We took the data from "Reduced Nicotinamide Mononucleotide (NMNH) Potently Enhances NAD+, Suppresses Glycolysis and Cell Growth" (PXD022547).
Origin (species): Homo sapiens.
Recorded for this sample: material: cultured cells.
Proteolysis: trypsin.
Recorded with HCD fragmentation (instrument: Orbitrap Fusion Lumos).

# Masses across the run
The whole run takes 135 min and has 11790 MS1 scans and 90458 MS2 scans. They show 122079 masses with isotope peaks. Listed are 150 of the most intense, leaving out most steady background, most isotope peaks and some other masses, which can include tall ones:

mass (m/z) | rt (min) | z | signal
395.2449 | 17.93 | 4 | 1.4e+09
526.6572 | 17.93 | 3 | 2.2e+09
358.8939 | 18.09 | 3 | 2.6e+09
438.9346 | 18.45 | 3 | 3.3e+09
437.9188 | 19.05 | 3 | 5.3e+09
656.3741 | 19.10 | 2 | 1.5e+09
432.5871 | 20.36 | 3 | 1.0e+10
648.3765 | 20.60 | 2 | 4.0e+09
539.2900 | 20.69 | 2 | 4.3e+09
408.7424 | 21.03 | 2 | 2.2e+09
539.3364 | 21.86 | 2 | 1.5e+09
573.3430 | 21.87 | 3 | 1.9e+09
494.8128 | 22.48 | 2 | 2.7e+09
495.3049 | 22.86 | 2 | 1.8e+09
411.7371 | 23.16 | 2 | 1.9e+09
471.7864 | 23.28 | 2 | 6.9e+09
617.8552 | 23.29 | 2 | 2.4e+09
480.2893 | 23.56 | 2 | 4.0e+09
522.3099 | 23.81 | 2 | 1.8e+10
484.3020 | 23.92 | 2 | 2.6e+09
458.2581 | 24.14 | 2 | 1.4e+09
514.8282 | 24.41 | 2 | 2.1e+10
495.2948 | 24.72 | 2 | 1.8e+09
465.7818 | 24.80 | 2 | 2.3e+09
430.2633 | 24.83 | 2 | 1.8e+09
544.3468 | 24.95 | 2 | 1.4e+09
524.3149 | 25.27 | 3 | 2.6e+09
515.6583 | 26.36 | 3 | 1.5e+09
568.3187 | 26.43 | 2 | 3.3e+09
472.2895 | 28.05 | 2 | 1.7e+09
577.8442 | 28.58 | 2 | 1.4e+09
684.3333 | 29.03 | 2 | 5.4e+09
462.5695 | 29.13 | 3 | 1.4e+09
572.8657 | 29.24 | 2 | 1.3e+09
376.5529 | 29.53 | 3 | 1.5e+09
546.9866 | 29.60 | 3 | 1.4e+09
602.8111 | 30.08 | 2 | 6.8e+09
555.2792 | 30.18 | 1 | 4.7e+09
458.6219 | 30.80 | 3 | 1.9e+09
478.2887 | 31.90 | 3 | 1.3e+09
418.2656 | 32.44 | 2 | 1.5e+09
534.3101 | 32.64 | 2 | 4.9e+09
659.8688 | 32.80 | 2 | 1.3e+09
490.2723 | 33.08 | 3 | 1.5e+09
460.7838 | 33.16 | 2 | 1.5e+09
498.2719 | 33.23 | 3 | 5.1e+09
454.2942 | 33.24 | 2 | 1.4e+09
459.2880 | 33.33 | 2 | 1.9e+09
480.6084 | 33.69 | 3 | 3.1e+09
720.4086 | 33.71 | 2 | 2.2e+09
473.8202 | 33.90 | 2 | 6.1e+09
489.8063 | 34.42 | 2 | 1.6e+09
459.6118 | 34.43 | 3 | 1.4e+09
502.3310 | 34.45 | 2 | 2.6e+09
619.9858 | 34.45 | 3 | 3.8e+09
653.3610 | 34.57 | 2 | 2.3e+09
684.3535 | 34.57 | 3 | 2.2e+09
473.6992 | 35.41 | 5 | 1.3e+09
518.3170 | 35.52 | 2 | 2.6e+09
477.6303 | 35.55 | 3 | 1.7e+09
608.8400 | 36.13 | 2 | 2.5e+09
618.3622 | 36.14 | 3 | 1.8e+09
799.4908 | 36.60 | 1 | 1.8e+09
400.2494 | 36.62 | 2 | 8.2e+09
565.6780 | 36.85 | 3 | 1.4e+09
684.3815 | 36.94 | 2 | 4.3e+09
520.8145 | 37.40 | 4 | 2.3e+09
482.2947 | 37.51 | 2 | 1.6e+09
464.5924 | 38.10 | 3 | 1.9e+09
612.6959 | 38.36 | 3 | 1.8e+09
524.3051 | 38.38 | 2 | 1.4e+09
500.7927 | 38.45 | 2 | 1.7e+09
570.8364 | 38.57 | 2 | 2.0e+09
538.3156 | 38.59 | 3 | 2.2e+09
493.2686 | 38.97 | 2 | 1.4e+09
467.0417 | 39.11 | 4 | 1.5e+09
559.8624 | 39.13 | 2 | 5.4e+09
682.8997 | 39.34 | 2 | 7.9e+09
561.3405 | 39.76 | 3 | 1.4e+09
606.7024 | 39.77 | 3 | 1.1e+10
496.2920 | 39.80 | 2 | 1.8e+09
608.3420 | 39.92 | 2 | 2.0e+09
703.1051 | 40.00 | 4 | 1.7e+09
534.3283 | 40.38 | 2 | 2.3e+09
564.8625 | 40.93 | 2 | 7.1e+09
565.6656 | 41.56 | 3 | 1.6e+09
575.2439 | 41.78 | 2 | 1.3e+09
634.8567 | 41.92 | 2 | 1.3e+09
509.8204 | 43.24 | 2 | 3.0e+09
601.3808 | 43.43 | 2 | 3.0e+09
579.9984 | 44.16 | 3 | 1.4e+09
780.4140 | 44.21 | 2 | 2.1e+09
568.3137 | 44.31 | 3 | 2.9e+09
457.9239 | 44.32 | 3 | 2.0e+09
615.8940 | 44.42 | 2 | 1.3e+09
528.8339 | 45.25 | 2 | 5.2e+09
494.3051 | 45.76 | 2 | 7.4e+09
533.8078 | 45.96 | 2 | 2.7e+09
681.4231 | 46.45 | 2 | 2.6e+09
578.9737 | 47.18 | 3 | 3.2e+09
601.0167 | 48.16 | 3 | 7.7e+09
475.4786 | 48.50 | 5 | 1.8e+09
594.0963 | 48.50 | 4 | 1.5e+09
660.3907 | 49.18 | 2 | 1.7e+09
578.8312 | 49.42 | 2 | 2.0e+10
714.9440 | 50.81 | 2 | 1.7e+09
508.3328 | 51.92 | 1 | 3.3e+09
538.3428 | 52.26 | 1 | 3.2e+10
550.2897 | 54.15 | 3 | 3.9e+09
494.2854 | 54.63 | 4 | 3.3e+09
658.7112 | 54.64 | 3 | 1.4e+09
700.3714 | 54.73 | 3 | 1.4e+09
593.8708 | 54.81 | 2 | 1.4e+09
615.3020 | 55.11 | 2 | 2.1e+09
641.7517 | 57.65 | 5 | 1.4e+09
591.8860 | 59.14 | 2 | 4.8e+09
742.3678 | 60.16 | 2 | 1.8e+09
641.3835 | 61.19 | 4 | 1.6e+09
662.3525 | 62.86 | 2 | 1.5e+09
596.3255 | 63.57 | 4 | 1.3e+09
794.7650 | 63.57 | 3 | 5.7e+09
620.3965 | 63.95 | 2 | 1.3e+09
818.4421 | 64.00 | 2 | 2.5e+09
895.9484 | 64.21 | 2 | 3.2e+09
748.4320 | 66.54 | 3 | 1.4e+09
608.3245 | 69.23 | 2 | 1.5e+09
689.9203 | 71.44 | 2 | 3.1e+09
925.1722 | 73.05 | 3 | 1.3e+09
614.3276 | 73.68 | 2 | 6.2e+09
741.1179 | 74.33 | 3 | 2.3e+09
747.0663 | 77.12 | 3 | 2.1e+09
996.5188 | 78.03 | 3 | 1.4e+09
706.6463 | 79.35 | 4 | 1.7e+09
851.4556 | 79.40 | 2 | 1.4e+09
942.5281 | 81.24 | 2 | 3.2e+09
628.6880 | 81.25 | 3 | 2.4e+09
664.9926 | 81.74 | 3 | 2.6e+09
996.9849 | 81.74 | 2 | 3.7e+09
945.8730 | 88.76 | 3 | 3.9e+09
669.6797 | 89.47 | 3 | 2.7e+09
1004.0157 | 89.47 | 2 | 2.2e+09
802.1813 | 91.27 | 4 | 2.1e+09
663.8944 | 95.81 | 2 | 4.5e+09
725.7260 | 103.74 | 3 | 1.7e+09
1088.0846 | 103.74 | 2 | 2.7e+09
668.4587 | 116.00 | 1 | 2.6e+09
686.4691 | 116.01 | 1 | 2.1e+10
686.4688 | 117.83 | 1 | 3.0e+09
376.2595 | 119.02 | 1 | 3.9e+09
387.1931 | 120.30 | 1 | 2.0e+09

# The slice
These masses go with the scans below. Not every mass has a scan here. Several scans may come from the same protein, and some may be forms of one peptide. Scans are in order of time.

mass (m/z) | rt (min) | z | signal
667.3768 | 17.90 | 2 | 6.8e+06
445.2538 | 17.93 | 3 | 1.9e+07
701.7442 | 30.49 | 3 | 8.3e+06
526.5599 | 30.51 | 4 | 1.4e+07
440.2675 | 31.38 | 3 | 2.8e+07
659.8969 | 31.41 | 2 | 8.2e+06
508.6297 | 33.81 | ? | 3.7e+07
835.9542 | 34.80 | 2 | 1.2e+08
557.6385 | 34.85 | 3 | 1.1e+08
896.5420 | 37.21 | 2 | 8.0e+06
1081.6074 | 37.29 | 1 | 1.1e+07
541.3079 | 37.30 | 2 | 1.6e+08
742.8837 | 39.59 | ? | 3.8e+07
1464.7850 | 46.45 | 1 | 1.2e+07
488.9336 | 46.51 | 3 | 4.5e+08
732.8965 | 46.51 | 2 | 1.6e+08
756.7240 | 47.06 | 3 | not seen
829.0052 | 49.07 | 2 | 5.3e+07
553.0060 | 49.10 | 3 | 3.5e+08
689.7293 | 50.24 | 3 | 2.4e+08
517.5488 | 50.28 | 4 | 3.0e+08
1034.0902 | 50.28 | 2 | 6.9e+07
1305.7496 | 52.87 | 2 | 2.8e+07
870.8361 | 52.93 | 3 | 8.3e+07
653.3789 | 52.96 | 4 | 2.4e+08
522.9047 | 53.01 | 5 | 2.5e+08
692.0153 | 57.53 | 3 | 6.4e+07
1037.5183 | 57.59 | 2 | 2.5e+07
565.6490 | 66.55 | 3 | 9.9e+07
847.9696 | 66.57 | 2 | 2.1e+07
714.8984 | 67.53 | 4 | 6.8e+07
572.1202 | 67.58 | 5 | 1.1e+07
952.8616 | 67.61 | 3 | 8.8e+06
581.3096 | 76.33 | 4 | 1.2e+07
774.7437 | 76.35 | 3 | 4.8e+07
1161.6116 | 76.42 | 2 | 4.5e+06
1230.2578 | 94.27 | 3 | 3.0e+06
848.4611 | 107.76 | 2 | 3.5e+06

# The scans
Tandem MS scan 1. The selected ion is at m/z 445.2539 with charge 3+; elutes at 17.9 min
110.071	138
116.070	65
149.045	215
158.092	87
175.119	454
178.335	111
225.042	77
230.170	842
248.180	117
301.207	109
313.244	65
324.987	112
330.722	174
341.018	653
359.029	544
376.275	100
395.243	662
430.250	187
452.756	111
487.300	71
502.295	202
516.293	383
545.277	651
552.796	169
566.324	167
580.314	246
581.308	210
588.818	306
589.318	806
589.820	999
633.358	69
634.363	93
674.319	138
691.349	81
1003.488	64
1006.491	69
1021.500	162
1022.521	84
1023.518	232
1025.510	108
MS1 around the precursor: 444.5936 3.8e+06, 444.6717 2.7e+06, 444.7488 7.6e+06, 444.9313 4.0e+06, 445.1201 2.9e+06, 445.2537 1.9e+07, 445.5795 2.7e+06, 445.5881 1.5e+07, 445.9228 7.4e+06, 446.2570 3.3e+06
Fragment assignments: 175.119 (y1), 330.722 (y3²⁺), 395.243 (y4²⁺), 452.756 (y5²⁺), 301.207 (b1), 430.250 (b2), 545.277 (b3), 674.319 (b4), 516.293 (b5²⁺), 158.092 (y1-NH3), 230.170 (cleaved tag)
Proposed sequence: [TMT6plex]-AEDEK[TMT6plex]QR, 99%
Source protein: Heat shock cognate 71 kDa protein (HSPA8, P11142)

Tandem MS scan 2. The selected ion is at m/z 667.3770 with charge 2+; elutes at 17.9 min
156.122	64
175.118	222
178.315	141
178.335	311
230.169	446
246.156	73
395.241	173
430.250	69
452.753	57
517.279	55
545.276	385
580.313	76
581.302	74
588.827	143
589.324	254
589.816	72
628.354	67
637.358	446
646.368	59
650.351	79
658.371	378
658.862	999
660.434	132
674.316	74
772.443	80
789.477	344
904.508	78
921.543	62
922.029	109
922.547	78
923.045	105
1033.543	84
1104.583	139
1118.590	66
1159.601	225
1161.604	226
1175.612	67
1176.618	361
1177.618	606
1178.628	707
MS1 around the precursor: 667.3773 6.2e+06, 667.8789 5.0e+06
Same neutral mass as scan 1, at another charge and at about the same time. Shared peaks include that scan's b2, b3, b4, y1, y4²⁺ and y5²⁺.
Fragment assignments: 175.118 (y1), 660.434 (y3), 789.477 (y4), 395.241 (y4²⁺), 904.508 (y5), 452.753 (y5²⁺), 1033.543 (y6), 517.279 (y6²⁺), 430.250 (b2), 545.276 (b3), 674.316 (b4), 580.313 (b6²⁺), 772.443 (y4-NH3), 658.371 (p-H2O²⁺), 658.862 (p-NH3²⁺), 230.169 (cleaved tag)
Proposed sequence: [TMT6plex]-AEDEK[TMT6plex]QR, 95%
Source protein: Heat shock cognate 71 kDa protein (HSPA8, P11142)

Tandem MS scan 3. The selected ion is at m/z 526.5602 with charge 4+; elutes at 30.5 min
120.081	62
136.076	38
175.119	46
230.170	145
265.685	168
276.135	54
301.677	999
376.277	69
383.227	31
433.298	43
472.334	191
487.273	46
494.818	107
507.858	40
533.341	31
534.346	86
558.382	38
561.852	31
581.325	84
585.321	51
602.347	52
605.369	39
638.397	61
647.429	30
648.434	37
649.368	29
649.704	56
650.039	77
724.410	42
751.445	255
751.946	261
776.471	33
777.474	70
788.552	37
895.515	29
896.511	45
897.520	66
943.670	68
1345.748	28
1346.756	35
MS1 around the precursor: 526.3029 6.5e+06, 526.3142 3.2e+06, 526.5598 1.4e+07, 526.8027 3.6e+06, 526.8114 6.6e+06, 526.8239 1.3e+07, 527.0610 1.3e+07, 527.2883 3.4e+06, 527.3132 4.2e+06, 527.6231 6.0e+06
Fragment assignments: 376.277 (y1), 943.670 (y4), 472.334 (y4²⁺), 507.858 (y5²⁺), 558.382 (y6²⁺), 638.397 (y7²⁺), 751.445 (y9²⁺), 602.347 (b3), 301.677 (b3²⁺), 585.321 (b3-NH3), 383.227 (internal-TAPI), 230.170 (cleaved tag), 751.946 (y9²⁺ iso1)
Proposed sequence: [TMT6plex]-RTDPEC[Carbamidomethyl]TAPIK[TMT6plex]K[TMT6plex], 99%
Source protein: Cap-specific mRNA (nucleoside-2'-O-)-methyltransferase 1 (CMTR1, Q8N1G2)

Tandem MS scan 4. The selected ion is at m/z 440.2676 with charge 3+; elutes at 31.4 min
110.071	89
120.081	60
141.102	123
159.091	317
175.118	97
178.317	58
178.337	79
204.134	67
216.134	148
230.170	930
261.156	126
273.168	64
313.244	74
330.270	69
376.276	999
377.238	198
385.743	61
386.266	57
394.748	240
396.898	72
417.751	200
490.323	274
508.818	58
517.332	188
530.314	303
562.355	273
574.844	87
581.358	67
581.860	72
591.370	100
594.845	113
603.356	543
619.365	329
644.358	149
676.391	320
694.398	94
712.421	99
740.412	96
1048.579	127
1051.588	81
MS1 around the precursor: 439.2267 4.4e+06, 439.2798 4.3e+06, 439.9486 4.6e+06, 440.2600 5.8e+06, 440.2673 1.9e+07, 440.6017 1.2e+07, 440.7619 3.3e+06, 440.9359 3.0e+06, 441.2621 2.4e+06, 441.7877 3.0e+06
Fragment assignments: 376.276 (y1), 562.355 (y2), 676.391 (y3), 517.332 (y4²⁺), 574.844 (y5²⁺), 603.356 (y6²⁺), 273.168 (y2-NH3²⁺), 508.818 (y4-NH3²⁺), 594.845 (y6-NH3²⁺), 740.412 (b5-NH3), 530.314 (internal-GDK[TMT6plex]), 644.358 (internal-GDK[TMT6plex]N), 159.091 (imm. W), 230.170 (cleaved tag)
Proposed sequence: IGDK[TMT6plex]NWK[TMT6plex], 99%
Source protein: Cytoskeleton-associated protein 5 (CKAP5, Q14008)

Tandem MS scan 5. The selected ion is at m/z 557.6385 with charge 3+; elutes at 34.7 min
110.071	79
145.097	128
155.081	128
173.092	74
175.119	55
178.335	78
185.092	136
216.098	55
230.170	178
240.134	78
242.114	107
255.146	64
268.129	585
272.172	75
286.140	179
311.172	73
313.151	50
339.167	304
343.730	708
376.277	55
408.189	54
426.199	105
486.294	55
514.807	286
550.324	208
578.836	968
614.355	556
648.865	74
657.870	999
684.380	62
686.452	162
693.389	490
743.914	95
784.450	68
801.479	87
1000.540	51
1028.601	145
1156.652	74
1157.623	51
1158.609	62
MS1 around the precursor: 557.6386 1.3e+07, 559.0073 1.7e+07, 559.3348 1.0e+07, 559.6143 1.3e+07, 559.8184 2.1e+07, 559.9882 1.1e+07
Fragment assignments: 175.119 (y1), 272.172 (y2), 686.452 (y4), 343.730 (y4²⁺), 801.479 (y5), 486.294 (y7²⁺), 1028.601 (y8), 514.807 (y8²⁺), 550.324 (y9²⁺), 578.836 (y10²⁺), 614.355 (y11²⁺), 657.870 (y12²⁺), 693.389 (y13²⁺), 743.914 (y14²⁺), 185.092 (b2), 286.140 (b3), 255.146 (y2-NH3), 784.450 (y5-NH3), 648.865 (y12-H2O²⁺), 684.380 (y13-H2O²⁺), 268.129 (b3-H2O), 339.167 (b4-H2O), 426.199 (b5-H2O), 145.097 (internal-AT-CO), 155.081 (internal-AT-H2O), 173.092 (internal-AT), 216.098 (internal-SAG), 230.170 (cleaved tag)
Proposed sequence: [Acetyl]-AATASAGAGGIDGK[TMT6plex]PR, 99%
Source protein: Mitochondrial 2-oxoglutarate/malate carrier protein (SLC25A11, Q02978)

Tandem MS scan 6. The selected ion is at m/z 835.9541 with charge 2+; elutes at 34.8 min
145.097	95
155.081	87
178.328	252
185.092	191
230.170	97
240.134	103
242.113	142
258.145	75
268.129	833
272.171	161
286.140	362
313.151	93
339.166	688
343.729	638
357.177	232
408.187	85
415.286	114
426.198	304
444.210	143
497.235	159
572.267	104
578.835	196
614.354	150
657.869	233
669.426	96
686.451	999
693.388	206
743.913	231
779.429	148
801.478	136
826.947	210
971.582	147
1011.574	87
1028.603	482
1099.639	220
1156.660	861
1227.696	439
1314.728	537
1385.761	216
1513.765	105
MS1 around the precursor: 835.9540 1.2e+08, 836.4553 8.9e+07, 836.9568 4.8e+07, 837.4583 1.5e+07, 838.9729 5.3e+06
The same neutral mass as scan 5, at another charge and at about the same time. The peaks in common include that scan's y4, y5, y8, y10²⁺, y11²⁺, y12²⁺, y13²⁺ and y14²⁺.
Fragment assignments: 272.171 (y2), 686.451 (y4), 801.478 (y5), 971.582 (y7), 1028.603 (y8), 1099.639 (y9), 1156.660 (y10), 578.835 (y10²⁺), 1227.696 (y11), 614.354 (y11²⁺), 1314.728 (y12), 657.869 (y12²⁺), 1385.761 (y13), 693.388 (y13²⁺), 743.913 (y14²⁺), 779.429 (y15²⁺), 185.092 (b2), 286.140 (b3), 357.177 (b4), 444.210 (b5), 572.267 (b7), 669.426 (y4-NH3), 1011.574 (y8-NH3), 268.129 (b3-H2O), 339.166 (b4-H2O), 426.198 (b5-H2O), 497.235 (b6-H2O), 258.145 (a3), 826.947 (p-H2O²⁺), 415.286 (internal-GK[TMT6plex]), 230.170 (cleaved tag)
Proposed sequence: [Acetyl]-AATASAGAGGIDGK[TMT6plex]PR, 99%
Source protein: Mitochondrial 2-oxoglutarate/malate carrier protein (SLC25A11, Q02978)

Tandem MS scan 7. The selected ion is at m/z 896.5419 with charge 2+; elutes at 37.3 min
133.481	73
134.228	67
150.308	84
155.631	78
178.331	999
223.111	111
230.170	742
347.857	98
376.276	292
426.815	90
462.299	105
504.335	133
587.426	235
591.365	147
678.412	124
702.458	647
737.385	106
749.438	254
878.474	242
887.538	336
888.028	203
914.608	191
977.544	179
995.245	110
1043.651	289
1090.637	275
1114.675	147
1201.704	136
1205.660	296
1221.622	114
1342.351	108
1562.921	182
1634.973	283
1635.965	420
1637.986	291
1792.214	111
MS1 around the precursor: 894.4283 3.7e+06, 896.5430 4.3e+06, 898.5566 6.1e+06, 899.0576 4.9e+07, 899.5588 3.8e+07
Fragment assignments: 376.276 (y1), 504.335 (y2), 591.365 (y3), 749.438 (y5), 878.474 (y6), 977.544 (y7), 1090.637 (y8), 1205.660 (y9), 587.426 (b1), 702.458 (b2), 914.608 (b4), 1043.651 (b5), 1114.675 (b6), 1201.704 (b7), 887.538 (p-H2O²⁺), 888.028 (p-NH3²⁺), 230.170 (cleaved tag)
Proposed sequence: [TMT6plex]-K[TMT6plex]DIVEASSQK[TMT6plex], 99%
Source protein: Cap-specific mRNA (nucleoside-2'-O-)-methyltransferase 1 (CMTR1, Q8N1G2)

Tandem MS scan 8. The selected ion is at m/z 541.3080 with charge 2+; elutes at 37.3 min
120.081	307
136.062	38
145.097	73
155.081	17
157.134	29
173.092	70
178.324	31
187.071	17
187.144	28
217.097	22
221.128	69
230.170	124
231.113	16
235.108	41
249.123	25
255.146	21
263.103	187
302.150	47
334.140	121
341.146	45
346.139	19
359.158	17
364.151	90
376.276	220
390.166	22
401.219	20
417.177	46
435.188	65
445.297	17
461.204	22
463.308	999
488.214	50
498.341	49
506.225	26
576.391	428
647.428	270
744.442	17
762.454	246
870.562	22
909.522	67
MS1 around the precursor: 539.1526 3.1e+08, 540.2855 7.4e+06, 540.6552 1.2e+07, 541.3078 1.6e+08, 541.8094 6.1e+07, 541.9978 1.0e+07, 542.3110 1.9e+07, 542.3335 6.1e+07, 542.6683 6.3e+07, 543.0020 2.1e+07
Fragment assignments: 376.276 (y1), 463.308 (y2), 576.391 (y3), 647.428 (y4), 762.454 (y5), 909.522 (y6), 173.092 (b2), 435.188 (b4), 506.225 (b5), 445.297 (y2-H2O), 744.442 (y5-H2O), 155.081 (b2-H2O), 302.150 (b3-H2O), 417.177 (b4-H2O), 488.214 (b5-H2O), 145.097 (a2), 187.071 (internal-DA), 221.128 (internal-TF-CO), 231.113 (internal-TF-H2O), 235.108 (internal-FD-CO), 249.123 (internal-TF), 263.103 (internal-FD), 334.140 (internal-FDA), 346.139 (internal-TFD-H2O), 364.151 (internal-TFD), 120.081 (imm. F), 230.170 (cleaved tag)
Proposed sequence: ATFDAISK[TMT6plex], 99%
Source protein: Small ribosomal subunit protein uS5 (RPS2, P15880)

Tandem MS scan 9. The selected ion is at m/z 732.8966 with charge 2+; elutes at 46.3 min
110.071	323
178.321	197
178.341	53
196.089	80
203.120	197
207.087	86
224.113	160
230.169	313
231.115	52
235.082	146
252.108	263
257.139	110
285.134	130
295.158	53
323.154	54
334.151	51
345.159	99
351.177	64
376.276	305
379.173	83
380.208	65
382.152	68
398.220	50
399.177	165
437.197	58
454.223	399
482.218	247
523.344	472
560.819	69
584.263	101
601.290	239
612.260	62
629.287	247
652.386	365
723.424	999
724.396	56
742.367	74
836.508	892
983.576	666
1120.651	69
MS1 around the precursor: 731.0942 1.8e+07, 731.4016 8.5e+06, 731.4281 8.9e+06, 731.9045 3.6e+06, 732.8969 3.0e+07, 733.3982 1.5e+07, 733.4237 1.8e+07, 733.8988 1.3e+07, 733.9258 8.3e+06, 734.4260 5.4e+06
Fragment assignments: 376.276 (y1), 523.344 (y2), 652.386 (y3), 723.424 (y4), 836.508 (y5), 983.576 (y6), 560.819 (y7²⁺), 231.115 (b2), 345.159 (b3), 482.218 (b4), 629.287 (b5), 742.367 (b6), 612.260 (b5-NH3), 203.120 (a2), 454.223 (a4), 601.290 (a5), 224.113 (internal-NH-CO), 252.108 (internal-NH), 257.139 (internal-HF-CO), 285.134 (internal-HF), 351.177 (internal-VNH), 398.220 (internal-HFI), 399.177 (internal-NHF), 110.071 (imm. H), 230.169 (cleaved tag)
Proposed sequence: MVNHFIAEFK[TMT6plex], 99%
Source protein: Heat shock cognate 71 kDa protein (HSPA8, P11142)

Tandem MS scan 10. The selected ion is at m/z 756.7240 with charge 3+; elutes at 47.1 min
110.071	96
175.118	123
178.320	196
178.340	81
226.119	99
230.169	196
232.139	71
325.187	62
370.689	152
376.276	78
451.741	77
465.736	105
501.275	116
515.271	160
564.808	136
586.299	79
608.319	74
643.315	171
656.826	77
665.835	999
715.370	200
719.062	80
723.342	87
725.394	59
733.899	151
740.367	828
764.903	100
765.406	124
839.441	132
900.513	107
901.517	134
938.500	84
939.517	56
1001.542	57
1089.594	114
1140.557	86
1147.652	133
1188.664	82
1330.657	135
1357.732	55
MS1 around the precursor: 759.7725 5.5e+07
Fragment assignments: 175.118 (y1), 232.139 (y2), 586.299 (y6), 643.315 (y7), 740.367 (y8), 370.689 (y8²⁺), 839.441 (y9), 938.500 (y10), 1140.557 (y12), 465.736 (b7²⁺), 515.271 (b8²⁺), 564.808 (b9²⁺), 608.319 (b10²⁺), 1330.657 (b11), 665.835 (b11²⁺), 715.370 (b12²⁺), 764.903 (b13²⁺), 723.342 (y8-NH3), 656.826 (b11-H2O²⁺), 226.119 (internal-GPA), 230.169 (cleaved tag), 765.406 (b13²⁺ iso1)
Proposed sequence: [TMT6plex]-DRPGGSMVVSDVVPGGPAEGR, 99%
Source protein: Tight junction protein ZO-3 (TJP3, O95049)

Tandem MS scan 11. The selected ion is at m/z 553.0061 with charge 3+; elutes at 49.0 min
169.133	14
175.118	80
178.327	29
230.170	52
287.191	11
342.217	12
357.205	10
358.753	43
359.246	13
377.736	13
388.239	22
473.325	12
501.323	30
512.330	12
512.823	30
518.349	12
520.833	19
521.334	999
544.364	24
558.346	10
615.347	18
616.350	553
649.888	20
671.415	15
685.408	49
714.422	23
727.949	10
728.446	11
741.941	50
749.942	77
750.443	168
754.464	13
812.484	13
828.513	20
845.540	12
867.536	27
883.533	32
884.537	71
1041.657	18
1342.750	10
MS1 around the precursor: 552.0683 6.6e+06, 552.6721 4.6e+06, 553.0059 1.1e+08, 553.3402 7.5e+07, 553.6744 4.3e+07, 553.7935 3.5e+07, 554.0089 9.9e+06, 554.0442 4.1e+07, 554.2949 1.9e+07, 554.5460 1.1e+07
Fragment assignments: 175.118 (y1), 358.753 (y4²⁺), 845.540 (y5), 1041.657 (y7), 521.334 (y7²⁺), 287.191 (b1), 388.239 (b2), 501.323 (b3), 616.350 (b4), 649.888 (b8²⁺), 685.408 (b9²⁺), 342.217 (y3-NH3), 828.513 (y5-NH3), 512.330 (y7-H2O²⁺), 512.823 (y7-NH3²⁺), 473.325 (a3), 558.346 (internal-EK[TMT6plex]A), 754.464 (internal-PVEK[TMT6plex]A), 230.170 (cleaved tag)
Proposed sequence: [TMT6plex]-GTLDPVEK[TMT6plex]ALR, 99%
Source protein: Heat shock cognate 71 kDa protein (HSPA8, P11142)

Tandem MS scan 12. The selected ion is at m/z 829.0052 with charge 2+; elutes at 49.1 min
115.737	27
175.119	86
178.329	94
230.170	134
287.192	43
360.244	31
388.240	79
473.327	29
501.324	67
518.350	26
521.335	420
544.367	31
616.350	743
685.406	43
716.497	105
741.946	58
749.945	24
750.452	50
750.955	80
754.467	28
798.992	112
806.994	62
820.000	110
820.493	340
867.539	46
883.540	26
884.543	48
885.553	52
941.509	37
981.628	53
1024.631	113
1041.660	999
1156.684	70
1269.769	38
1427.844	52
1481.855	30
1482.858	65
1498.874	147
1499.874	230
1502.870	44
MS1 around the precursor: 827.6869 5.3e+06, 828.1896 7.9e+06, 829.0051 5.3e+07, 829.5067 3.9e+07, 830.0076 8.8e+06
Same neutral mass as scan 11, at another charge and at about the same time. Recurring here: scan 11's b1, b2, b3, b4, b9²⁺, y1, y7 and y7²⁺.
Fragment assignments: 175.119 (y1), 716.497 (y4), 1041.660 (y7), 521.335 (y7²⁺), 1156.684 (y8), 1269.769 (y9), 287.192 (b1), 388.240 (b2), 501.324 (b3), 616.350 (b4), 941.509 (b7), 685.406 (b9²⁺), 741.946 (b10²⁺), 1024.631 (y7-NH3), 360.244 (a2), 473.327 (a3), 820.000 (p-H2O²⁺), 820.493 (p-NH3²⁺), 754.467 (internal-PVEK[TMT6plex]A), 230.170 (cleaved tag)
Proposed sequence: [TMT6plex]-GTLDPVEK[TMT6plex]ALR, 99%
Source protein: Heat shock cognate 71 kDa protein (HSPA8, P11142)

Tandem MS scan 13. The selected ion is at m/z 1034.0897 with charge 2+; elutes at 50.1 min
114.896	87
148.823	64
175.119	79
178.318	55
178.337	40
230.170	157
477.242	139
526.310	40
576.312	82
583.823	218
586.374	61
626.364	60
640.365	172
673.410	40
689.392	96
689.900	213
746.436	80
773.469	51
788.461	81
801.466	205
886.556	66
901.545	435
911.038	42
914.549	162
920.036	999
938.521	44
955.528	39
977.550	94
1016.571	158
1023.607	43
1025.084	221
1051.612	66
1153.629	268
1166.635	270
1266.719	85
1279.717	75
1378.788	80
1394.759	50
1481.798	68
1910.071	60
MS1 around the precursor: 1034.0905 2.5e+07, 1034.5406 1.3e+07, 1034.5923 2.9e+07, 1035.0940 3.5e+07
Fragment assignments: 175.119 (y1), 477.242 (y5), 576.312 (y6), 689.392 (y7), 788.461 (y8), 901.545 (y9), 1016.571 (y10), 1153.629 (y11), 1266.719 (y12), 1394.759 (y13), 1481.798 (y14), 920.036 (y15²⁺), 977.550 (y16²⁺), 586.374 (b3), 673.410 (b4), 801.466 (b5), 914.549 (b6), 1051.612 (b7), 1166.635 (b8), 583.823 (b8²⁺), 1279.717 (b9), 640.365 (b9²⁺), 1378.788 (b10), 689.900 (b10²⁺), 746.436 (b11²⁺), 911.038 (y15-H2O²⁺), 938.521 (b16-NH3²⁺), 773.469 (a5), 886.556 (a6), 1023.607 (a7), 1025.084 (p-H2O²⁺), 230.170 (cleaved tag)
Proposed sequence: LDK[TMT6plex]SQIHDIVLVGGSTR, 99%
Source protein: Heat shock cognate 71 kDa protein (HSPA8, P11142)

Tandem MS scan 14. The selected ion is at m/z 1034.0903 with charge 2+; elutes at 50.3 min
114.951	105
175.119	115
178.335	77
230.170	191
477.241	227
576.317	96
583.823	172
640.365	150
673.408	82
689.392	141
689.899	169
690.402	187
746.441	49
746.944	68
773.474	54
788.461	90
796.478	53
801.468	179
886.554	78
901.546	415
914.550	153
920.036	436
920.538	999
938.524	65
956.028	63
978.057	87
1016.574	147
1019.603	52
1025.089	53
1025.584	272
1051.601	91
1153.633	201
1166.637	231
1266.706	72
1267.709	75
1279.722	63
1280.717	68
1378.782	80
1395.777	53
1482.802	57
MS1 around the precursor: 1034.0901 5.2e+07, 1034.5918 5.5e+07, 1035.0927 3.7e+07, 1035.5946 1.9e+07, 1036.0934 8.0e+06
The same precursor as scan 13 and at about the same time. The peaks in common include scan 13's y5, y7, y8, y9, y10, y11, y12 and y15²⁺.
Fragment assignments: 175.119 (y1), 477.241 (y5), 689.392 (y7), 788.461 (y8), 901.546 (y9), 1016.574 (y10), 1153.633 (y11), 1266.706 (y12), 920.036 (y15²⁺), 673.408 (b4), 801.468 (b5), 914.550 (b6), 1051.601 (b7), 1166.637 (b8), 583.823 (b8²⁺), 1279.722 (b9), 640.365 (b9²⁺), 1378.782 (b10), 689.899 (b10²⁺), 746.441 (b11²⁺), 938.524 (b16-NH3²⁺), 773.474 (a5), 886.554 (a6), 1025.089 (p-H2O²⁺), 1025.584 (p-NH3²⁺), 230.170 (cleaved tag), 690.402 (b10²⁺ iso1), 746.944 (b11²⁺ iso1), 1267.709 (y12 iso1), 1280.717 (b9 iso1)
Proposed sequence: LDK[TMT6plex]SQIHDIVLVGGSTR, 99%
Source protein: Heat shock cognate 71 kDa protein (HSPA8, P11142)

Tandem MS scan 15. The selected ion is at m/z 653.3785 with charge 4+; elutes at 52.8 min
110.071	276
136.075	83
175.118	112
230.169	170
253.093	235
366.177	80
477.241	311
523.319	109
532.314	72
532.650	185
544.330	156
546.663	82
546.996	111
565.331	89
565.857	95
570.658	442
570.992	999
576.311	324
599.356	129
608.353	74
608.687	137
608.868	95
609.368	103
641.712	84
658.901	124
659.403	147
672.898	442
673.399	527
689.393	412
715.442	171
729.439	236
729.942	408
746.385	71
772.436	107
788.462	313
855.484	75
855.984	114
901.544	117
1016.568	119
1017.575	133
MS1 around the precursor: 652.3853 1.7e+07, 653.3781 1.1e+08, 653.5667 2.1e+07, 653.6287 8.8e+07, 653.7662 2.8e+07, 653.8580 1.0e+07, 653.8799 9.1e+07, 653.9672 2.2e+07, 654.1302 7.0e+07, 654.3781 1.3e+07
Against scan 14, this peptide measures about 543.32 Da heavier. Shared peaks include scan 14's y1, y5, y7, y8, y9 and y10. Moved by the same mass, divided by the ion's charge: scan 14's b8²⁺ to 855.484 (b11²⁺ here).
Fragment assignments: 175.118 (y1), 477.241 (y5), 576.311 (y6), 689.393 (y7), 788.462 (y8), 901.544 (y9), 1016.568 (y10), 544.330 (b3), 772.436 (b5), 608.868 (b7²⁺), 672.898 (b8²⁺), 729.439 (b9²⁺), 532.314 (b10³⁺), 855.484 (b11²⁺), 570.658 (b11³⁺), 608.353 (b12³⁺), 253.093 (internal-HD), 366.177 (internal-IHD), 110.071 (imm. H), 230.169 (cleaved tag), 608.687 (b12³⁺ iso1), 609.368 (b7²⁺ iso1), 673.399 (b8²⁺ iso1), 729.942 (b9²⁺ iso1), 855.984 (b11²⁺ iso1), 1017.575 (y10 iso1)
Proposed sequence: DAK[TMT6plex]LDK[TMT6plex]SQIHDIVLVGGSTR, 99%
Source protein: Heat shock cognate 71 kDa protein (HSPA8, P11142)

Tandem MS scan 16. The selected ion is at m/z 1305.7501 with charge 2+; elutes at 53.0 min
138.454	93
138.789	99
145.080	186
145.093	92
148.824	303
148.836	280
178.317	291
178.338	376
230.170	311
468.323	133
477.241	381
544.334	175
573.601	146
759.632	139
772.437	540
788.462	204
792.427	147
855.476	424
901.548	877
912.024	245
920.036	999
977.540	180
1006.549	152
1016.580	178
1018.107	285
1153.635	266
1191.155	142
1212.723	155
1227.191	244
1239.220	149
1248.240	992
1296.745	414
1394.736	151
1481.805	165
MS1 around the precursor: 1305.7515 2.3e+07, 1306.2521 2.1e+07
The same neutral mass as scan 15, in a different charge state and at about the same time. Recurring here: that scan's b3, b5, b11²⁺, y5, y8, y9 and y10.
Fragment assignments: 477.241 (y5), 788.462 (y8), 901.548 (y9), 1016.580 (y10), 1153.635 (y11), 1481.805 (y14), 920.036 (y15²⁺), 977.540 (y16²⁺), 1212.723 (y18²⁺), 1248.240 (y19²⁺), 544.334 (b3), 772.437 (b5), 855.476 (b11²⁺), 912.024 (b12²⁺), 1018.107 (b14²⁺), 1239.220 (y19-H2O²⁺), 1296.745 (p-H2O²⁺), 230.170 (cleaved tag)
Proposed sequence: DAK[TMT6plex]LDK[TMT6plex]SQIHDIVLVGGSTR, 99%
Source protein: Heat shock cognate 71 kDa protein (HSPA8, P11142)

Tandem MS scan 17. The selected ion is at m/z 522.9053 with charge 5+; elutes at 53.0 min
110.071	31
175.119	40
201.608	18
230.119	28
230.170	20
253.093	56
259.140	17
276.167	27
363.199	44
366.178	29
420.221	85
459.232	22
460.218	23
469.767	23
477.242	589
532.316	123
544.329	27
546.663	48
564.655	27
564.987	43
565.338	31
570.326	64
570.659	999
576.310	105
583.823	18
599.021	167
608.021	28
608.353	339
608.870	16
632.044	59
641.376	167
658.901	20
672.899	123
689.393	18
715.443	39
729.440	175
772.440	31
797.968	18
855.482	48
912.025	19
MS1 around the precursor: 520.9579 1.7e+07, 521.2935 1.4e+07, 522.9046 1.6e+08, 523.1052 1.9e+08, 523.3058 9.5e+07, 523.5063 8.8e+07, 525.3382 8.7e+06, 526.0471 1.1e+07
The same neutral mass as scan 16, in a different charge state and at about the same time. Recurring here: that scan's b3, b5, b11²⁺, b12²⁺ and y5.
Fragment assignments: 175.119 (y1), 276.167 (y2), 363.199 (y3), 420.221 (y4), 477.242 (y5), 576.310 (y6), 689.393 (y7), 544.329 (b3), 772.440 (b5), 608.870 (b7²⁺), 672.899 (b8²⁺), 729.440 (b9²⁺), 797.968 (b10²⁺), 532.316 (b10³⁺), 855.482 (b11²⁺), 570.659 (b11³⁺), 912.025 (b12²⁺), 608.353 (b12³⁺), 641.376 (b13³⁺), 259.140 (y2-NH3), 201.608 (y4-H2O²⁺), 459.232 (y5-H2O), 460.218 (y5-NH3), 230.119 (y5-H2O²⁺), 253.093 (internal-HD), 366.178 (internal-IHD), 110.071 (imm. H), 230.170 (cleaved tag)
Proposed sequence: DAK[TMT6plex]LDK[TMT6plex]SQIHDIVLVGGSTR, 99%
Source protein: Heat shock cognate 71 kDa protein (HSPA8, P11142)

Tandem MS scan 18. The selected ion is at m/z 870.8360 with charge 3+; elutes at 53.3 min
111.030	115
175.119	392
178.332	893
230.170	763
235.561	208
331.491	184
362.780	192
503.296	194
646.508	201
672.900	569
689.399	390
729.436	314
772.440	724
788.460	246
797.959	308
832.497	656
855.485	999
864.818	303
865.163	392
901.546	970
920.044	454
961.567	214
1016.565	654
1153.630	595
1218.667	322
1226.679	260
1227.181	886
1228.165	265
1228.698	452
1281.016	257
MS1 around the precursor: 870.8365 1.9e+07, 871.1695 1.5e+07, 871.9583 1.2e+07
Same neutral mass as scan 16, at another charge and at about the same time. Shared peaks include that scan's b5, b11²⁺, y8, y9, y10, y11 and y15²⁺.
Fragment assignments: 175.119 (y1), 689.399 (y7), 788.460 (y8), 901.546 (y9), 1016.565 (y10), 1153.630 (y11), 920.044 (y15²⁺), 832.497 (y19³⁺), 772.440 (b5), 672.900 (b8²⁺), 729.436 (b9²⁺), 797.959 (b10²⁺), 855.485 (b11²⁺), 961.567 (b13²⁺), 864.818 (p-H2O³⁺), 865.163 (p-NH3³⁺), 230.170 (cleaved tag)
Proposed sequence: DAK[TMT6plex]LDK[TMT6plex]SQIHDIVLVGGSTR, 90%
Source protein: Heat shock cognate 71 kDa protein (HSPA8, P11142)

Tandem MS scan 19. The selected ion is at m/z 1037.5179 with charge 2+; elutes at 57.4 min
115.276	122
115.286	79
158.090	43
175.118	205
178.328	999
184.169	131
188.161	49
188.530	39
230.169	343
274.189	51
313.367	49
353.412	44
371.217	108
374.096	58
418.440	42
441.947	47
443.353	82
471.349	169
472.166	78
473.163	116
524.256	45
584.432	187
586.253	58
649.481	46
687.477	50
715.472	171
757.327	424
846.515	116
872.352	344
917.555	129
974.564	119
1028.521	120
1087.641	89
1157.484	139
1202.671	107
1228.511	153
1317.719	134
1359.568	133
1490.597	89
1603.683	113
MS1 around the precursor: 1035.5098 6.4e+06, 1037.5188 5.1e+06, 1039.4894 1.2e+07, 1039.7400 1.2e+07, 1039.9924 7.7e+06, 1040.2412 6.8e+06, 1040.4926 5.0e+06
Fragment assignments: 175.118 (y1), 757.327 (y6), 872.352 (y7), 1157.484 (y10), 1228.511 (y11), 1359.568 (y12), 1490.597 (y13), 1603.683 (y14), 471.349 (b2), 584.432 (b3), 715.472 (b4), 846.515 (b5), 917.555 (b6), 974.564 (b7), 1087.641 (b8), 1202.671 (b9), 1317.719 (b10), 158.090 (y1-NH3), 443.353 (a2), 687.477 (a4), 1028.521 (p-H2O²⁺), 230.169 (cleaved tag)
Proposed sequence: K[TMT6plex]LLMMAGIDDC[Carbamidomethyl]YTSAR, 98%
Source protein: Small ribosomal subunit protein uS5 (RPS2, P15880)

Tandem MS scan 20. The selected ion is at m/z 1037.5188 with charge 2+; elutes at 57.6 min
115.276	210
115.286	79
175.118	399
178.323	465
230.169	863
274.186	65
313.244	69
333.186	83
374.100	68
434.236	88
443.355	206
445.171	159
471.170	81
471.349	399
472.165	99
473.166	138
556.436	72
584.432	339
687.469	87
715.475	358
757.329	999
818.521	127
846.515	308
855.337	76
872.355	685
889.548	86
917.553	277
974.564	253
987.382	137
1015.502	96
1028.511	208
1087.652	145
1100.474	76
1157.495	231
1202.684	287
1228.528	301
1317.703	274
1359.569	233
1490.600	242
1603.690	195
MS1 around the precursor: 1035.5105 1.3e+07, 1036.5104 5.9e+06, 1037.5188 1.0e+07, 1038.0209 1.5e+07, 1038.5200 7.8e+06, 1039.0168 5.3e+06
Same precursor as scan 19 and at about the same time. Recurring here: scan 19's y1, y6, y7, y10, y11, y12, y13 and y14.
Fragment assignments: 175.118 (y1), 333.186 (y3), 434.236 (y4), 757.329 (y6), 872.355 (y7), 987.382 (y8), 1100.474 (y9), 1157.495 (y10), 1228.528 (y11), 1359.569 (y12), 1490.600 (y13), 1603.690 (y14), 471.349 (b2), 584.432 (b3), 715.475 (b4), 846.515 (b5), 917.553 (b6), 974.564 (b7), 1087.652 (b8), 1202.684 (b9), 1317.703 (b10), 855.337 (y7-NH3), 443.355 (a2), 556.436 (a3), 818.521 (a5), 1028.511 (p-H2O²⁺), 230.169 (cleaved tag)
Proposed sequence: K[TMT6plex]LLMMAGIDDC[Carbamidomethyl]YTSAR, 99%
Source protein: Small ribosomal subunit protein uS5 (RPS2, P15880)

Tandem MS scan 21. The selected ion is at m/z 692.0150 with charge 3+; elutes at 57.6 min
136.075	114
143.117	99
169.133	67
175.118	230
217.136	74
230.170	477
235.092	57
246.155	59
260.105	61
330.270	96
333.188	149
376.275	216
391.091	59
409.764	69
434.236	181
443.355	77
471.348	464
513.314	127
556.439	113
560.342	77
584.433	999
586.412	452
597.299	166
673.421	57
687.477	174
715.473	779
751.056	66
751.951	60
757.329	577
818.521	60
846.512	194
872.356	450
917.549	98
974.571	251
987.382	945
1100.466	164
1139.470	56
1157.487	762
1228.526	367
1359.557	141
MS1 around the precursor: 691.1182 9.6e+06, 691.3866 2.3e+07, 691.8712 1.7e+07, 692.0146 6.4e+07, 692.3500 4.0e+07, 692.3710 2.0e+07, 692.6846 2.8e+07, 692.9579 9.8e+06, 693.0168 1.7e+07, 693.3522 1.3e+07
Same neutral mass as scan 20, at another charge and at about the same time. Shared peaks include scan 20's y4, y6, y7, y8, y9, y10, y11 and y12.
Fragment assignments: 175.118 (y1), 246.155 (y2), 333.188 (y3), 434.236 (y4), 597.299 (y5), 757.329 (y6), 872.356 (y7), 987.382 (y8), 1100.466 (y9), 1157.487 (y10), 1228.526 (y11), 1359.557 (y12), 471.348 (b2), 584.433 (b3), 715.473 (b4), 846.512 (b5), 917.549 (b6), 974.571 (b7), 1139.470 (y10-H2O), 330.270 (a1), 443.355 (a2), 556.439 (a3), 687.477 (a4), 818.521 (a5), 260.105 (internal-MAG), 391.091 (internal-DDC[Carbamidomethyl]), 136.075 (imm. Y), 230.170 (cleaved tag)
Proposed sequence: K[TMT6plex]LLMMAGIDDC[Carbamidomethyl]YTSAR, 95%
Source protein: Small ribosomal subunit protein uS5 (RPS2, P15880)

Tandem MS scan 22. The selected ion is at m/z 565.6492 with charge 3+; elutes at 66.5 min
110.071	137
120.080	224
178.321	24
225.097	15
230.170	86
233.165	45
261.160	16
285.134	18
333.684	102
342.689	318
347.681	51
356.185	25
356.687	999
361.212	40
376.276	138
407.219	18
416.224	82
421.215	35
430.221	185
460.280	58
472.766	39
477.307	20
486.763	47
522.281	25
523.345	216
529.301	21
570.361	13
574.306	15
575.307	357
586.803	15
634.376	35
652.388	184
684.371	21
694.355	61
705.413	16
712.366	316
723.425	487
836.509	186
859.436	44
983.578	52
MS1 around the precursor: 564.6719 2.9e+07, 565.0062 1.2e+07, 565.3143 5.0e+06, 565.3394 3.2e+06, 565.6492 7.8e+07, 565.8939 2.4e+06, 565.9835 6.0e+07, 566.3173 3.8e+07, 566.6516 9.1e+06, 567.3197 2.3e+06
Compared with scan 9, the neutral mass is about 230.15 Da heavier. The peaks in common include scan 9's y1, y2, y3, y4, y5 and y6. Shifted by that mass: that scan's b3 to 575.307, b4 to 712.366, b5 to 859.436.
Fragment assignments: 376.276 (y1), 523.345 (y2), 652.388 (y3), 723.425 (y4), 836.509 (y5), 983.578 (y6), 361.212 (b1), 460.280 (b2), 575.307 (b3), 712.366 (b4), 356.687 (b4²⁺), 859.436 (b5), 430.221 (b5²⁺), 486.763 (b6²⁺), 522.281 (b7²⁺), 586.803 (b8²⁺), 634.376 (y3-H2O), 705.413 (y4-H2O), 694.355 (b4-H2O), 347.681 (b4-H2O²⁺), 421.215 (b5-H2O²⁺), 684.371 (a4), 233.165 (internal-FI-CO), 261.160 (internal-FI), 285.134 (internal-HF), 110.071 (imm. H), 120.080 (imm. F), 230.170 (cleaved tag)
Proposed sequence: [TMT6plex]-MVN[Deamidated]HFIAEFK[TMT6plex], 99%
Source protein: Heat shock cognate 71 kDa protein (HSPA8, P11142)

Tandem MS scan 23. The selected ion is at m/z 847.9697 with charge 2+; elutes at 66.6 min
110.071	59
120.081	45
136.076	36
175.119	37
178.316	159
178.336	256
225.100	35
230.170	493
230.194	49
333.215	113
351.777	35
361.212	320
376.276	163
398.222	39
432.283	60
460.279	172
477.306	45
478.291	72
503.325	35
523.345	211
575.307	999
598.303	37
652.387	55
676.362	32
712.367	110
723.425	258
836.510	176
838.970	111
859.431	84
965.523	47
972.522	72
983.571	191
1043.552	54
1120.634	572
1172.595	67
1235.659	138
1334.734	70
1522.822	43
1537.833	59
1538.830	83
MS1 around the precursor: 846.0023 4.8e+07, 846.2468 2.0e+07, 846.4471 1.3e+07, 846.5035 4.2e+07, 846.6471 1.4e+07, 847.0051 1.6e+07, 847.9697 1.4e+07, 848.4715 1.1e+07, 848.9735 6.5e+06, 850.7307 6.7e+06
The same neutral mass as scan 22, at another charge and at about the same time. Recurring here: that scan's b4, b5, y1, y2, y3, y4, y5 and y6.
Fragment assignments: 376.276 (y1), 523.345 (y2), 652.387 (y3), 723.425 (y4), 836.510 (y5), 983.571 (y6), 1120.634 (y7), 1235.659 (y8), 1334.734 (y9), 361.212 (b1), 460.279 (b2), 575.307 (b3), 712.367 (b4), 859.431 (b5), 972.522 (b6), 1043.552 (b7), 1172.595 (b8), 333.215 (a1), 432.283 (a2), 838.970 (p-H2O²⁺), 398.222 (internal-HFI), 110.071 (imm. H), 120.081 (imm. F), 230.170 (cleaved tag)
Proposed sequence: [TMT6plex]-MVN[Deamidated]HFIAEFK[TMT6plex], 99%
Source protein: Heat shock cognate 71 kDa protein (HSPA8, P11142)

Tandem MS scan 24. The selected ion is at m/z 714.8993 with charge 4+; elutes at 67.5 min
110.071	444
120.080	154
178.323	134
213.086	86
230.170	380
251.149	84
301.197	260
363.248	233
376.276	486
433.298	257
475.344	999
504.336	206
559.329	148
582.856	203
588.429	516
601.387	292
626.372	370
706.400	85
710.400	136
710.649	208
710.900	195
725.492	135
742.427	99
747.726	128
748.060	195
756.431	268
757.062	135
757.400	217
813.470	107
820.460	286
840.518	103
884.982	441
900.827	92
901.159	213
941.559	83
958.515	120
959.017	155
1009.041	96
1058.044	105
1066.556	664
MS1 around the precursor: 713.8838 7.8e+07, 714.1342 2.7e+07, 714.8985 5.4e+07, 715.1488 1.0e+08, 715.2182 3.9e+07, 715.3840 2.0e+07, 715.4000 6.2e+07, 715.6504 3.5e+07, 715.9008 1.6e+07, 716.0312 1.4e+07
Fragment assignments: 376.276 (y1), 475.344 (y2), 588.429 (y3), 725.492 (y4), 363.248 (y4²⁺), 840.518 (y5), 941.559 (y6), 559.329 (b3), 706.400 (b4), 582.856 (b6²⁺), 626.372 (b7²⁺), 756.431 (b9²⁺), 820.460 (b10²⁺), 884.982 (b11²⁺), 958.515 (b12²⁺), 1009.041 (b13²⁺), 1066.556 (b14²⁺), 757.062 (b15³⁺), 1058.044 (b14-NH3²⁺), 710.400 (p-H2O⁴⁺), 710.649 (p-NH3⁴⁺), 251.149 (internal-HL), 110.071 (imm. H), 120.080 (imm. F), 230.170 (cleaved tag), 710.900 (p-NH3⁴⁺ iso1), 757.400 (b15³⁺ iso1), 959.017 (b12²⁺ iso1)
Proposed sequence: [TMT6plex]-ETVFTK[TMT6plex]SPYQEFTDHLVK[TMT6plex], 99%
Source protein: Small ribosomal subunit protein uS5 (RPS2, P15880)

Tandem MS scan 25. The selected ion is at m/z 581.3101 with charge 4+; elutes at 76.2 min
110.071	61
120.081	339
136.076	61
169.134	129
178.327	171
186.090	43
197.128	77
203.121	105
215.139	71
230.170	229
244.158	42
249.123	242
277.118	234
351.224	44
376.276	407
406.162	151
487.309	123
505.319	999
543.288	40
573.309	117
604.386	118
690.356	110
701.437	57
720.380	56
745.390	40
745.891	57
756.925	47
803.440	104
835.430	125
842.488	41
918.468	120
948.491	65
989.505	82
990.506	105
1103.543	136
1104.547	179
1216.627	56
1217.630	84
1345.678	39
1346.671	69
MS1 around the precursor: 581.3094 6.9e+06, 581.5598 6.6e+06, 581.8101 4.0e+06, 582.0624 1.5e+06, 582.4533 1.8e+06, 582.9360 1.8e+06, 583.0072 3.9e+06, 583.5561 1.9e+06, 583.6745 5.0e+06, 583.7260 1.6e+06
Fragment assignments: 376.276 (y1), 505.319 (y2), 604.386 (y3), 701.437 (y4), 351.224 (y4²⁺), 277.118 (b2), 406.162 (b3), 487.309 (y2-H2O), 244.158 (y2-H2O²⁺), 249.123 (a2), 169.134 (internal-PV-CO), 197.128 (internal-PV), 215.139 (internal-TL), 120.081 (imm. F), 230.170 (cleaved tag)
Proposed sequence: FEELNADLFRGTLDPVEK[TMT6plex], 90%
Source protein: Heat shock cognate 71 kDa protein (HSPA8, P11142)

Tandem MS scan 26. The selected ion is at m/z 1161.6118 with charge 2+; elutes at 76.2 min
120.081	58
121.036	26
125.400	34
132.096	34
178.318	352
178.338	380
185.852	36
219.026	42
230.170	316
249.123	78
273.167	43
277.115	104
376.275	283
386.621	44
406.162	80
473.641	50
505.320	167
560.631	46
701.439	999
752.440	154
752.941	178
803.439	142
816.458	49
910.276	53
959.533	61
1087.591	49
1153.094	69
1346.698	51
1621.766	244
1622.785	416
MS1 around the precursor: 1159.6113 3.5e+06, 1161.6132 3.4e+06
Same neutral mass as scan 25, at another charge and at about the same time. Shared peaks include that scan's b2, b3, y1, y2 and y4.
Fragment assignments: 376.275 (y1), 505.320 (y2), 701.439 (y4), 816.458 (y5), 752.440 (y11²⁺), 277.115 (b2), 406.162 (b3), 1621.766 (b14), 249.123 (a2), 1153.094 (p-NH3²⁺), 120.081 (imm. F), 230.170 (cleaved tag), 752.941 (y11²⁺ iso1)
Proposed sequence: FEELNADLFRGTLDPVEK[TMT6plex], 90%
Source protein: Heat shock cognate 71 kDa protein (HSPA8, P11142)

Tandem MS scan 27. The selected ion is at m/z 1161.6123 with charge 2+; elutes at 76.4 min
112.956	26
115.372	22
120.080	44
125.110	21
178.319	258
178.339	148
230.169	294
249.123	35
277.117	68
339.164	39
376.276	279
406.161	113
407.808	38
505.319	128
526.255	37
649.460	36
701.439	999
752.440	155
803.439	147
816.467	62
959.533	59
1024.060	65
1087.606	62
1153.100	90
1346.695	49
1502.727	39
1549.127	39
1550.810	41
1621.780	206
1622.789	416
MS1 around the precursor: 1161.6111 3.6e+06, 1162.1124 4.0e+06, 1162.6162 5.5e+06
The same precursor as scan 26 and at about the same time. Shared peaks include scan 26's b2, b3, b14, y1, y2, y4, y5 and y11²⁺.
Fragment assignments: 376.276 (y1), 505.319 (y2), 701.439 (y4), 816.467 (y5), 1087.606 (y8), 752.440 (y11²⁺), 277.117 (b2), 406.161 (b3), 1621.780 (b14), 249.123 (a2), 1153.100 (p-NH3²⁺), 120.080 (imm. F), 230.169 (cleaved tag)
Proposed sequence: FEELNADLFRGTLDPVEK[TMT6plex], 90%
Source protein: Heat shock cognate 71 kDa protein (HSPA8, P11142)

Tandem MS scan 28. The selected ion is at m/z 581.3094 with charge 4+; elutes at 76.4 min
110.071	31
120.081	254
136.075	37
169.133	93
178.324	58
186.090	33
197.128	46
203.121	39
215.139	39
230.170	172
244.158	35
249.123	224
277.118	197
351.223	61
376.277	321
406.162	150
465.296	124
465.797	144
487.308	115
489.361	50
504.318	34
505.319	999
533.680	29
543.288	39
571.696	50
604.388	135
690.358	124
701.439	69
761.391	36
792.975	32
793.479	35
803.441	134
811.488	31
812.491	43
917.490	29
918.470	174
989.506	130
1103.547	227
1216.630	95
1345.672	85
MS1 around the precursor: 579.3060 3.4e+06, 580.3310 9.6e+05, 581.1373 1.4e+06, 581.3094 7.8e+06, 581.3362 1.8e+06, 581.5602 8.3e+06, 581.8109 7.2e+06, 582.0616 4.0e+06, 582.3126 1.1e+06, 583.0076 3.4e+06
The same neutral mass as scan 26, in a different charge state and at about the same time. Shared peaks include scan 26's b2, b3, y1, y2 and y4.
Fragment assignments: 376.277 (y1), 505.319 (y2), 604.388 (y3), 701.439 (y4), 351.223 (y4²⁺), 277.118 (b2), 406.162 (b3), 487.308 (y2-H2O), 244.158 (y2-H2O²⁺), 249.123 (a2), 169.133 (internal-PV-CO), 186.090 (internal-NA), 197.128 (internal-PV), 215.139 (internal-TL), 120.081 (imm. F), 230.170 (cleaved tag)
Proposed sequence: FEELNADLFRGTLDPVEK[TMT6plex], 90%
Source protein: Heat shock cognate 71 kDa protein (HSPA8, P11142)

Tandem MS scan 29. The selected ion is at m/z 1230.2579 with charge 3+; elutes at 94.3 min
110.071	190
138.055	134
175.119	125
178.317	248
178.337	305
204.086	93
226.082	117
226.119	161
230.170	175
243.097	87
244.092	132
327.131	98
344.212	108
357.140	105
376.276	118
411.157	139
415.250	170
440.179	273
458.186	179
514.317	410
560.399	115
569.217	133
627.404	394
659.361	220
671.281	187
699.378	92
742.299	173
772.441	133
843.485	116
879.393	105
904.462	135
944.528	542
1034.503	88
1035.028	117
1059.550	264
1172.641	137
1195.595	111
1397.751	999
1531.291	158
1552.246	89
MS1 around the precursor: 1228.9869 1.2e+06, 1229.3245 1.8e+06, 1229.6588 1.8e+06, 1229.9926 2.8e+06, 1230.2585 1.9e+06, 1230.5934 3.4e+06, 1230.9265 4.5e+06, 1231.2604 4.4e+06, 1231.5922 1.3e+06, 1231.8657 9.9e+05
Fragment assignments: 175.119 (y1), 659.361 (y5), 772.441 (y6), 843.485 (y7), 944.528 (y8), 1059.550 (y9), 1172.641 (y10), 1397.751 (y12), 699.378 (y12²⁺), 904.462 (y16²⁺), 1034.503 (y18²⁺), 243.097 (b2), 357.140 (b3), 458.186 (b4), 440.179 (b4-H2O), 569.217 (b5-H2O), 226.082 (internal-EN-H2O), 226.119 (internal-PQ), 244.092 (internal-EN), 671.281 (internal-PYHTGD), 110.071 (imm. H)
Proposed sequence: [Acetyl]-AENTEGDLNSNLLHAPYHTGDPQLDTAIGQWLR, 90%
Source protein: Glucose 1,6-bisphosphate synthase (PGM2L1, Q6PCE3)

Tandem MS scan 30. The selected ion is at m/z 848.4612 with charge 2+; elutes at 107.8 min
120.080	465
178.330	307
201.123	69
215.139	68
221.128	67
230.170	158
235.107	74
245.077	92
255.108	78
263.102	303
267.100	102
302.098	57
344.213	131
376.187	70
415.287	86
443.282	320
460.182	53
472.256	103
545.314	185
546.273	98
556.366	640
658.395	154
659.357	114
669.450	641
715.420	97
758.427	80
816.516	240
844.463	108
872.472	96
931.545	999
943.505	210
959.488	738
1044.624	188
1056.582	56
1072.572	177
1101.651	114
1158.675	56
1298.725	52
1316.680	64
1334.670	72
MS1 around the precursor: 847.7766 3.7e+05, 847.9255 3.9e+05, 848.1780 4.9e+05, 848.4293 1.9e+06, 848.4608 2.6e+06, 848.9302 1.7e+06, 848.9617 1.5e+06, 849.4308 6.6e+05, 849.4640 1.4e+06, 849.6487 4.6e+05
Fragment assignments: 344.213 (b1), 443.282 (b2), 556.366 (b3), 669.450 (b4), 816.516 (b5), 931.545 (b6), 1044.624 (b7), 1101.651 (b8), 1158.675 (b9), 1298.725 (b11-H2O), 415.287 (a2), 235.107 (internal-FD-CO), 263.102 (internal-FD), 376.187 (internal-IFD), 120.080 (imm. F), 230.170 (cleaved tag)
Proposed sequence: [TMT6plex]-NVLIFDLGGGTFDV, 99%
Source protein: Heat shock cognate 71 kDa protein (HSPA8, P11142) (or a close relative)

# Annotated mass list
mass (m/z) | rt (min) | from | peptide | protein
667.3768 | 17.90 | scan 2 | [TMT6plex]-AEDEK[TMT6plex]QR | HSPA8
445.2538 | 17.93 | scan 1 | [TMT6plex]-AEDEK[TMT6plex]QR | HSPA8
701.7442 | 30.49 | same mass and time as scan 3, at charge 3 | [TMT6plex]-RTDPEC[Carbamidomethyl]TAPIK[TMT6plex]K[TMT6plex] | CMTR1
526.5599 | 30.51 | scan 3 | [TMT6plex]-RTDPEC[Carbamidomethyl]TAPIK[TMT6plex]K[TMT6plex] | CMTR1
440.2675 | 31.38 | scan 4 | IGDK[TMT6plex]NWK[TMT6plex] | CKAP5
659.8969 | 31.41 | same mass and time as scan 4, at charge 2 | IGDK[TMT6plex]NWK[TMT6plex] | CKAP5
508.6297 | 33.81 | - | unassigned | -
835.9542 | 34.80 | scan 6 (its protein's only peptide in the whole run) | [Acetyl]-AATASAGAGGIDGK[TMT6plex]PR | SLC25A11 (rests on one peptide)
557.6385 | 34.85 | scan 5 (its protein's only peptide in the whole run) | [Acetyl]-AATASAGAGGIDGK[TMT6plex]PR | SLC25A11 (rests on one peptide)
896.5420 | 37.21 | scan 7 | [TMT6plex]-K[TMT6plex]DIVEASSQK[TMT6plex] | CMTR1
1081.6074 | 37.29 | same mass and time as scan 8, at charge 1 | ATFDAISK[TMT6plex] | RPS2
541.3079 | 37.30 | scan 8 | ATFDAISK[TMT6plex] | RPS2
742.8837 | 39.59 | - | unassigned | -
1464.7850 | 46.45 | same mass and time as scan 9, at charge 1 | MVNHFIAEFK[TMT6plex] | HSPA8
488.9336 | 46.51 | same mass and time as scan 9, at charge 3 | MVNHFIAEFK[TMT6plex] | HSPA8
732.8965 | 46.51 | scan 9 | MVNHFIAEFK[TMT6plex] | HSPA8
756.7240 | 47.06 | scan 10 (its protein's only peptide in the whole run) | [TMT6plex]-DRPGGSMVVSDVVPGGPAEGR | TJP3 (rests on one peptide)
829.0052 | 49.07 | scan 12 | [TMT6plex]-GTLDPVEK[TMT6plex]ALR | HSPA8
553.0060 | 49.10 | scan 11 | [TMT6plex]-GTLDPVEK[TMT6plex]ALR | HSPA8
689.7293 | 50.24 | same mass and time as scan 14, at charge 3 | LDK[TMT6plex]SQIHDIVLVGGSTR | HSPA8
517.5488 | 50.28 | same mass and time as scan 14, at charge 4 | LDK[TMT6plex]SQIHDIVLVGGSTR | HSPA8
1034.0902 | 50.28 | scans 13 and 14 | LDK[TMT6plex]SQIHDIVLVGGSTR | HSPA8
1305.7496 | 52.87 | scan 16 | DAK[TMT6plex]LDK[TMT6plex]SQIHDIVLVGGSTR | HSPA8
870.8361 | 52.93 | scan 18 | DAK[TMT6plex]LDK[TMT6plex]SQIHDIVLVGGSTR | HSPA8
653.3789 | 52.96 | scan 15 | DAK[TMT6plex]LDK[TMT6plex]SQIHDIVLVGGSTR | HSPA8
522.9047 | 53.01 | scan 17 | DAK[TMT6plex]LDK[TMT6plex]SQIHDIVLVGGSTR | HSPA8
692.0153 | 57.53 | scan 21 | K[TMT6plex]LLMMAGIDDC[Carbamidomethyl]YTSAR | RPS2
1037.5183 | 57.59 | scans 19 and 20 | K[TMT6plex]LLMMAGIDDC[Carbamidomethyl]YTSAR | RPS2
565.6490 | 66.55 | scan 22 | [TMT6plex]-MVN[Deamidated]HFIAEFK[TMT6plex] | HSPA8
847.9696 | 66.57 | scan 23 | [TMT6plex]-MVN[Deamidated]HFIAEFK[TMT6plex] | HSPA8
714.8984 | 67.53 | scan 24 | [TMT6plex]-ETVFTK[TMT6plex]SPYQEFTDHLVK[TMT6plex] | RPS2
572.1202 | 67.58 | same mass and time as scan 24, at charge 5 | [TMT6plex]-ETVFTK[TMT6plex]SPYQEFTDHLVK[TMT6plex] | RPS2
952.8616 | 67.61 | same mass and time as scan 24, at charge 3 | [TMT6plex]-ETVFTK[TMT6plex]SPYQEFTDHLVK[TMT6plex] | RPS2
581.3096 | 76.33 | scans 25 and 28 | FEELNADLFRGTLDPVEK[TMT6plex] | HSPA8
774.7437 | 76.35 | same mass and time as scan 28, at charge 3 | FEELNADLFRGTLDPVEK[TMT6plex] | HSPA8
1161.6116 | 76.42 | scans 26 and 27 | FEELNADLFRGTLDPVEK[TMT6plex] | HSPA8
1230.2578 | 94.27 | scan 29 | [Acetyl]-AENTEGDLNSNLLHAPYHTGDPQLDTAIGQWLR | PGM2L1
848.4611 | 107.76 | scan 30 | [TMT6plex]-NVLIFDLGGGTFDV | HSPA8 (or a close relative)

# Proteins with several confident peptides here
- Scans 1, 2, 9, 11, 12, 13, 14, 15, 16, 17, 18, 22, 23, 25, 26, 27, 28 and 30: 7 peptides of Heat shock cognate 71 kDa protein (HSPA8, P11142). These scans cover residues 194-207, 237-246, 302-342 and 527-533 of its 646 residues. 1 of the peptides could also come from a close relative.
- Scans 3 and 7: 2 peptides of Cap-specific mRNA (nucleoside-2'-O-)-methyltransferase 1 (CMTR1, Q8N1G2). These scans cover residues 4-15 and 114-123 of its 835 residues.
- Scans 8, 19, 20, 21 and 24: 3 peptides of Small ribosomal subunit protein uS5 (RPS2, P15880). These scans cover residues 212-227, 239-246 and 258-275 of its 293 residues.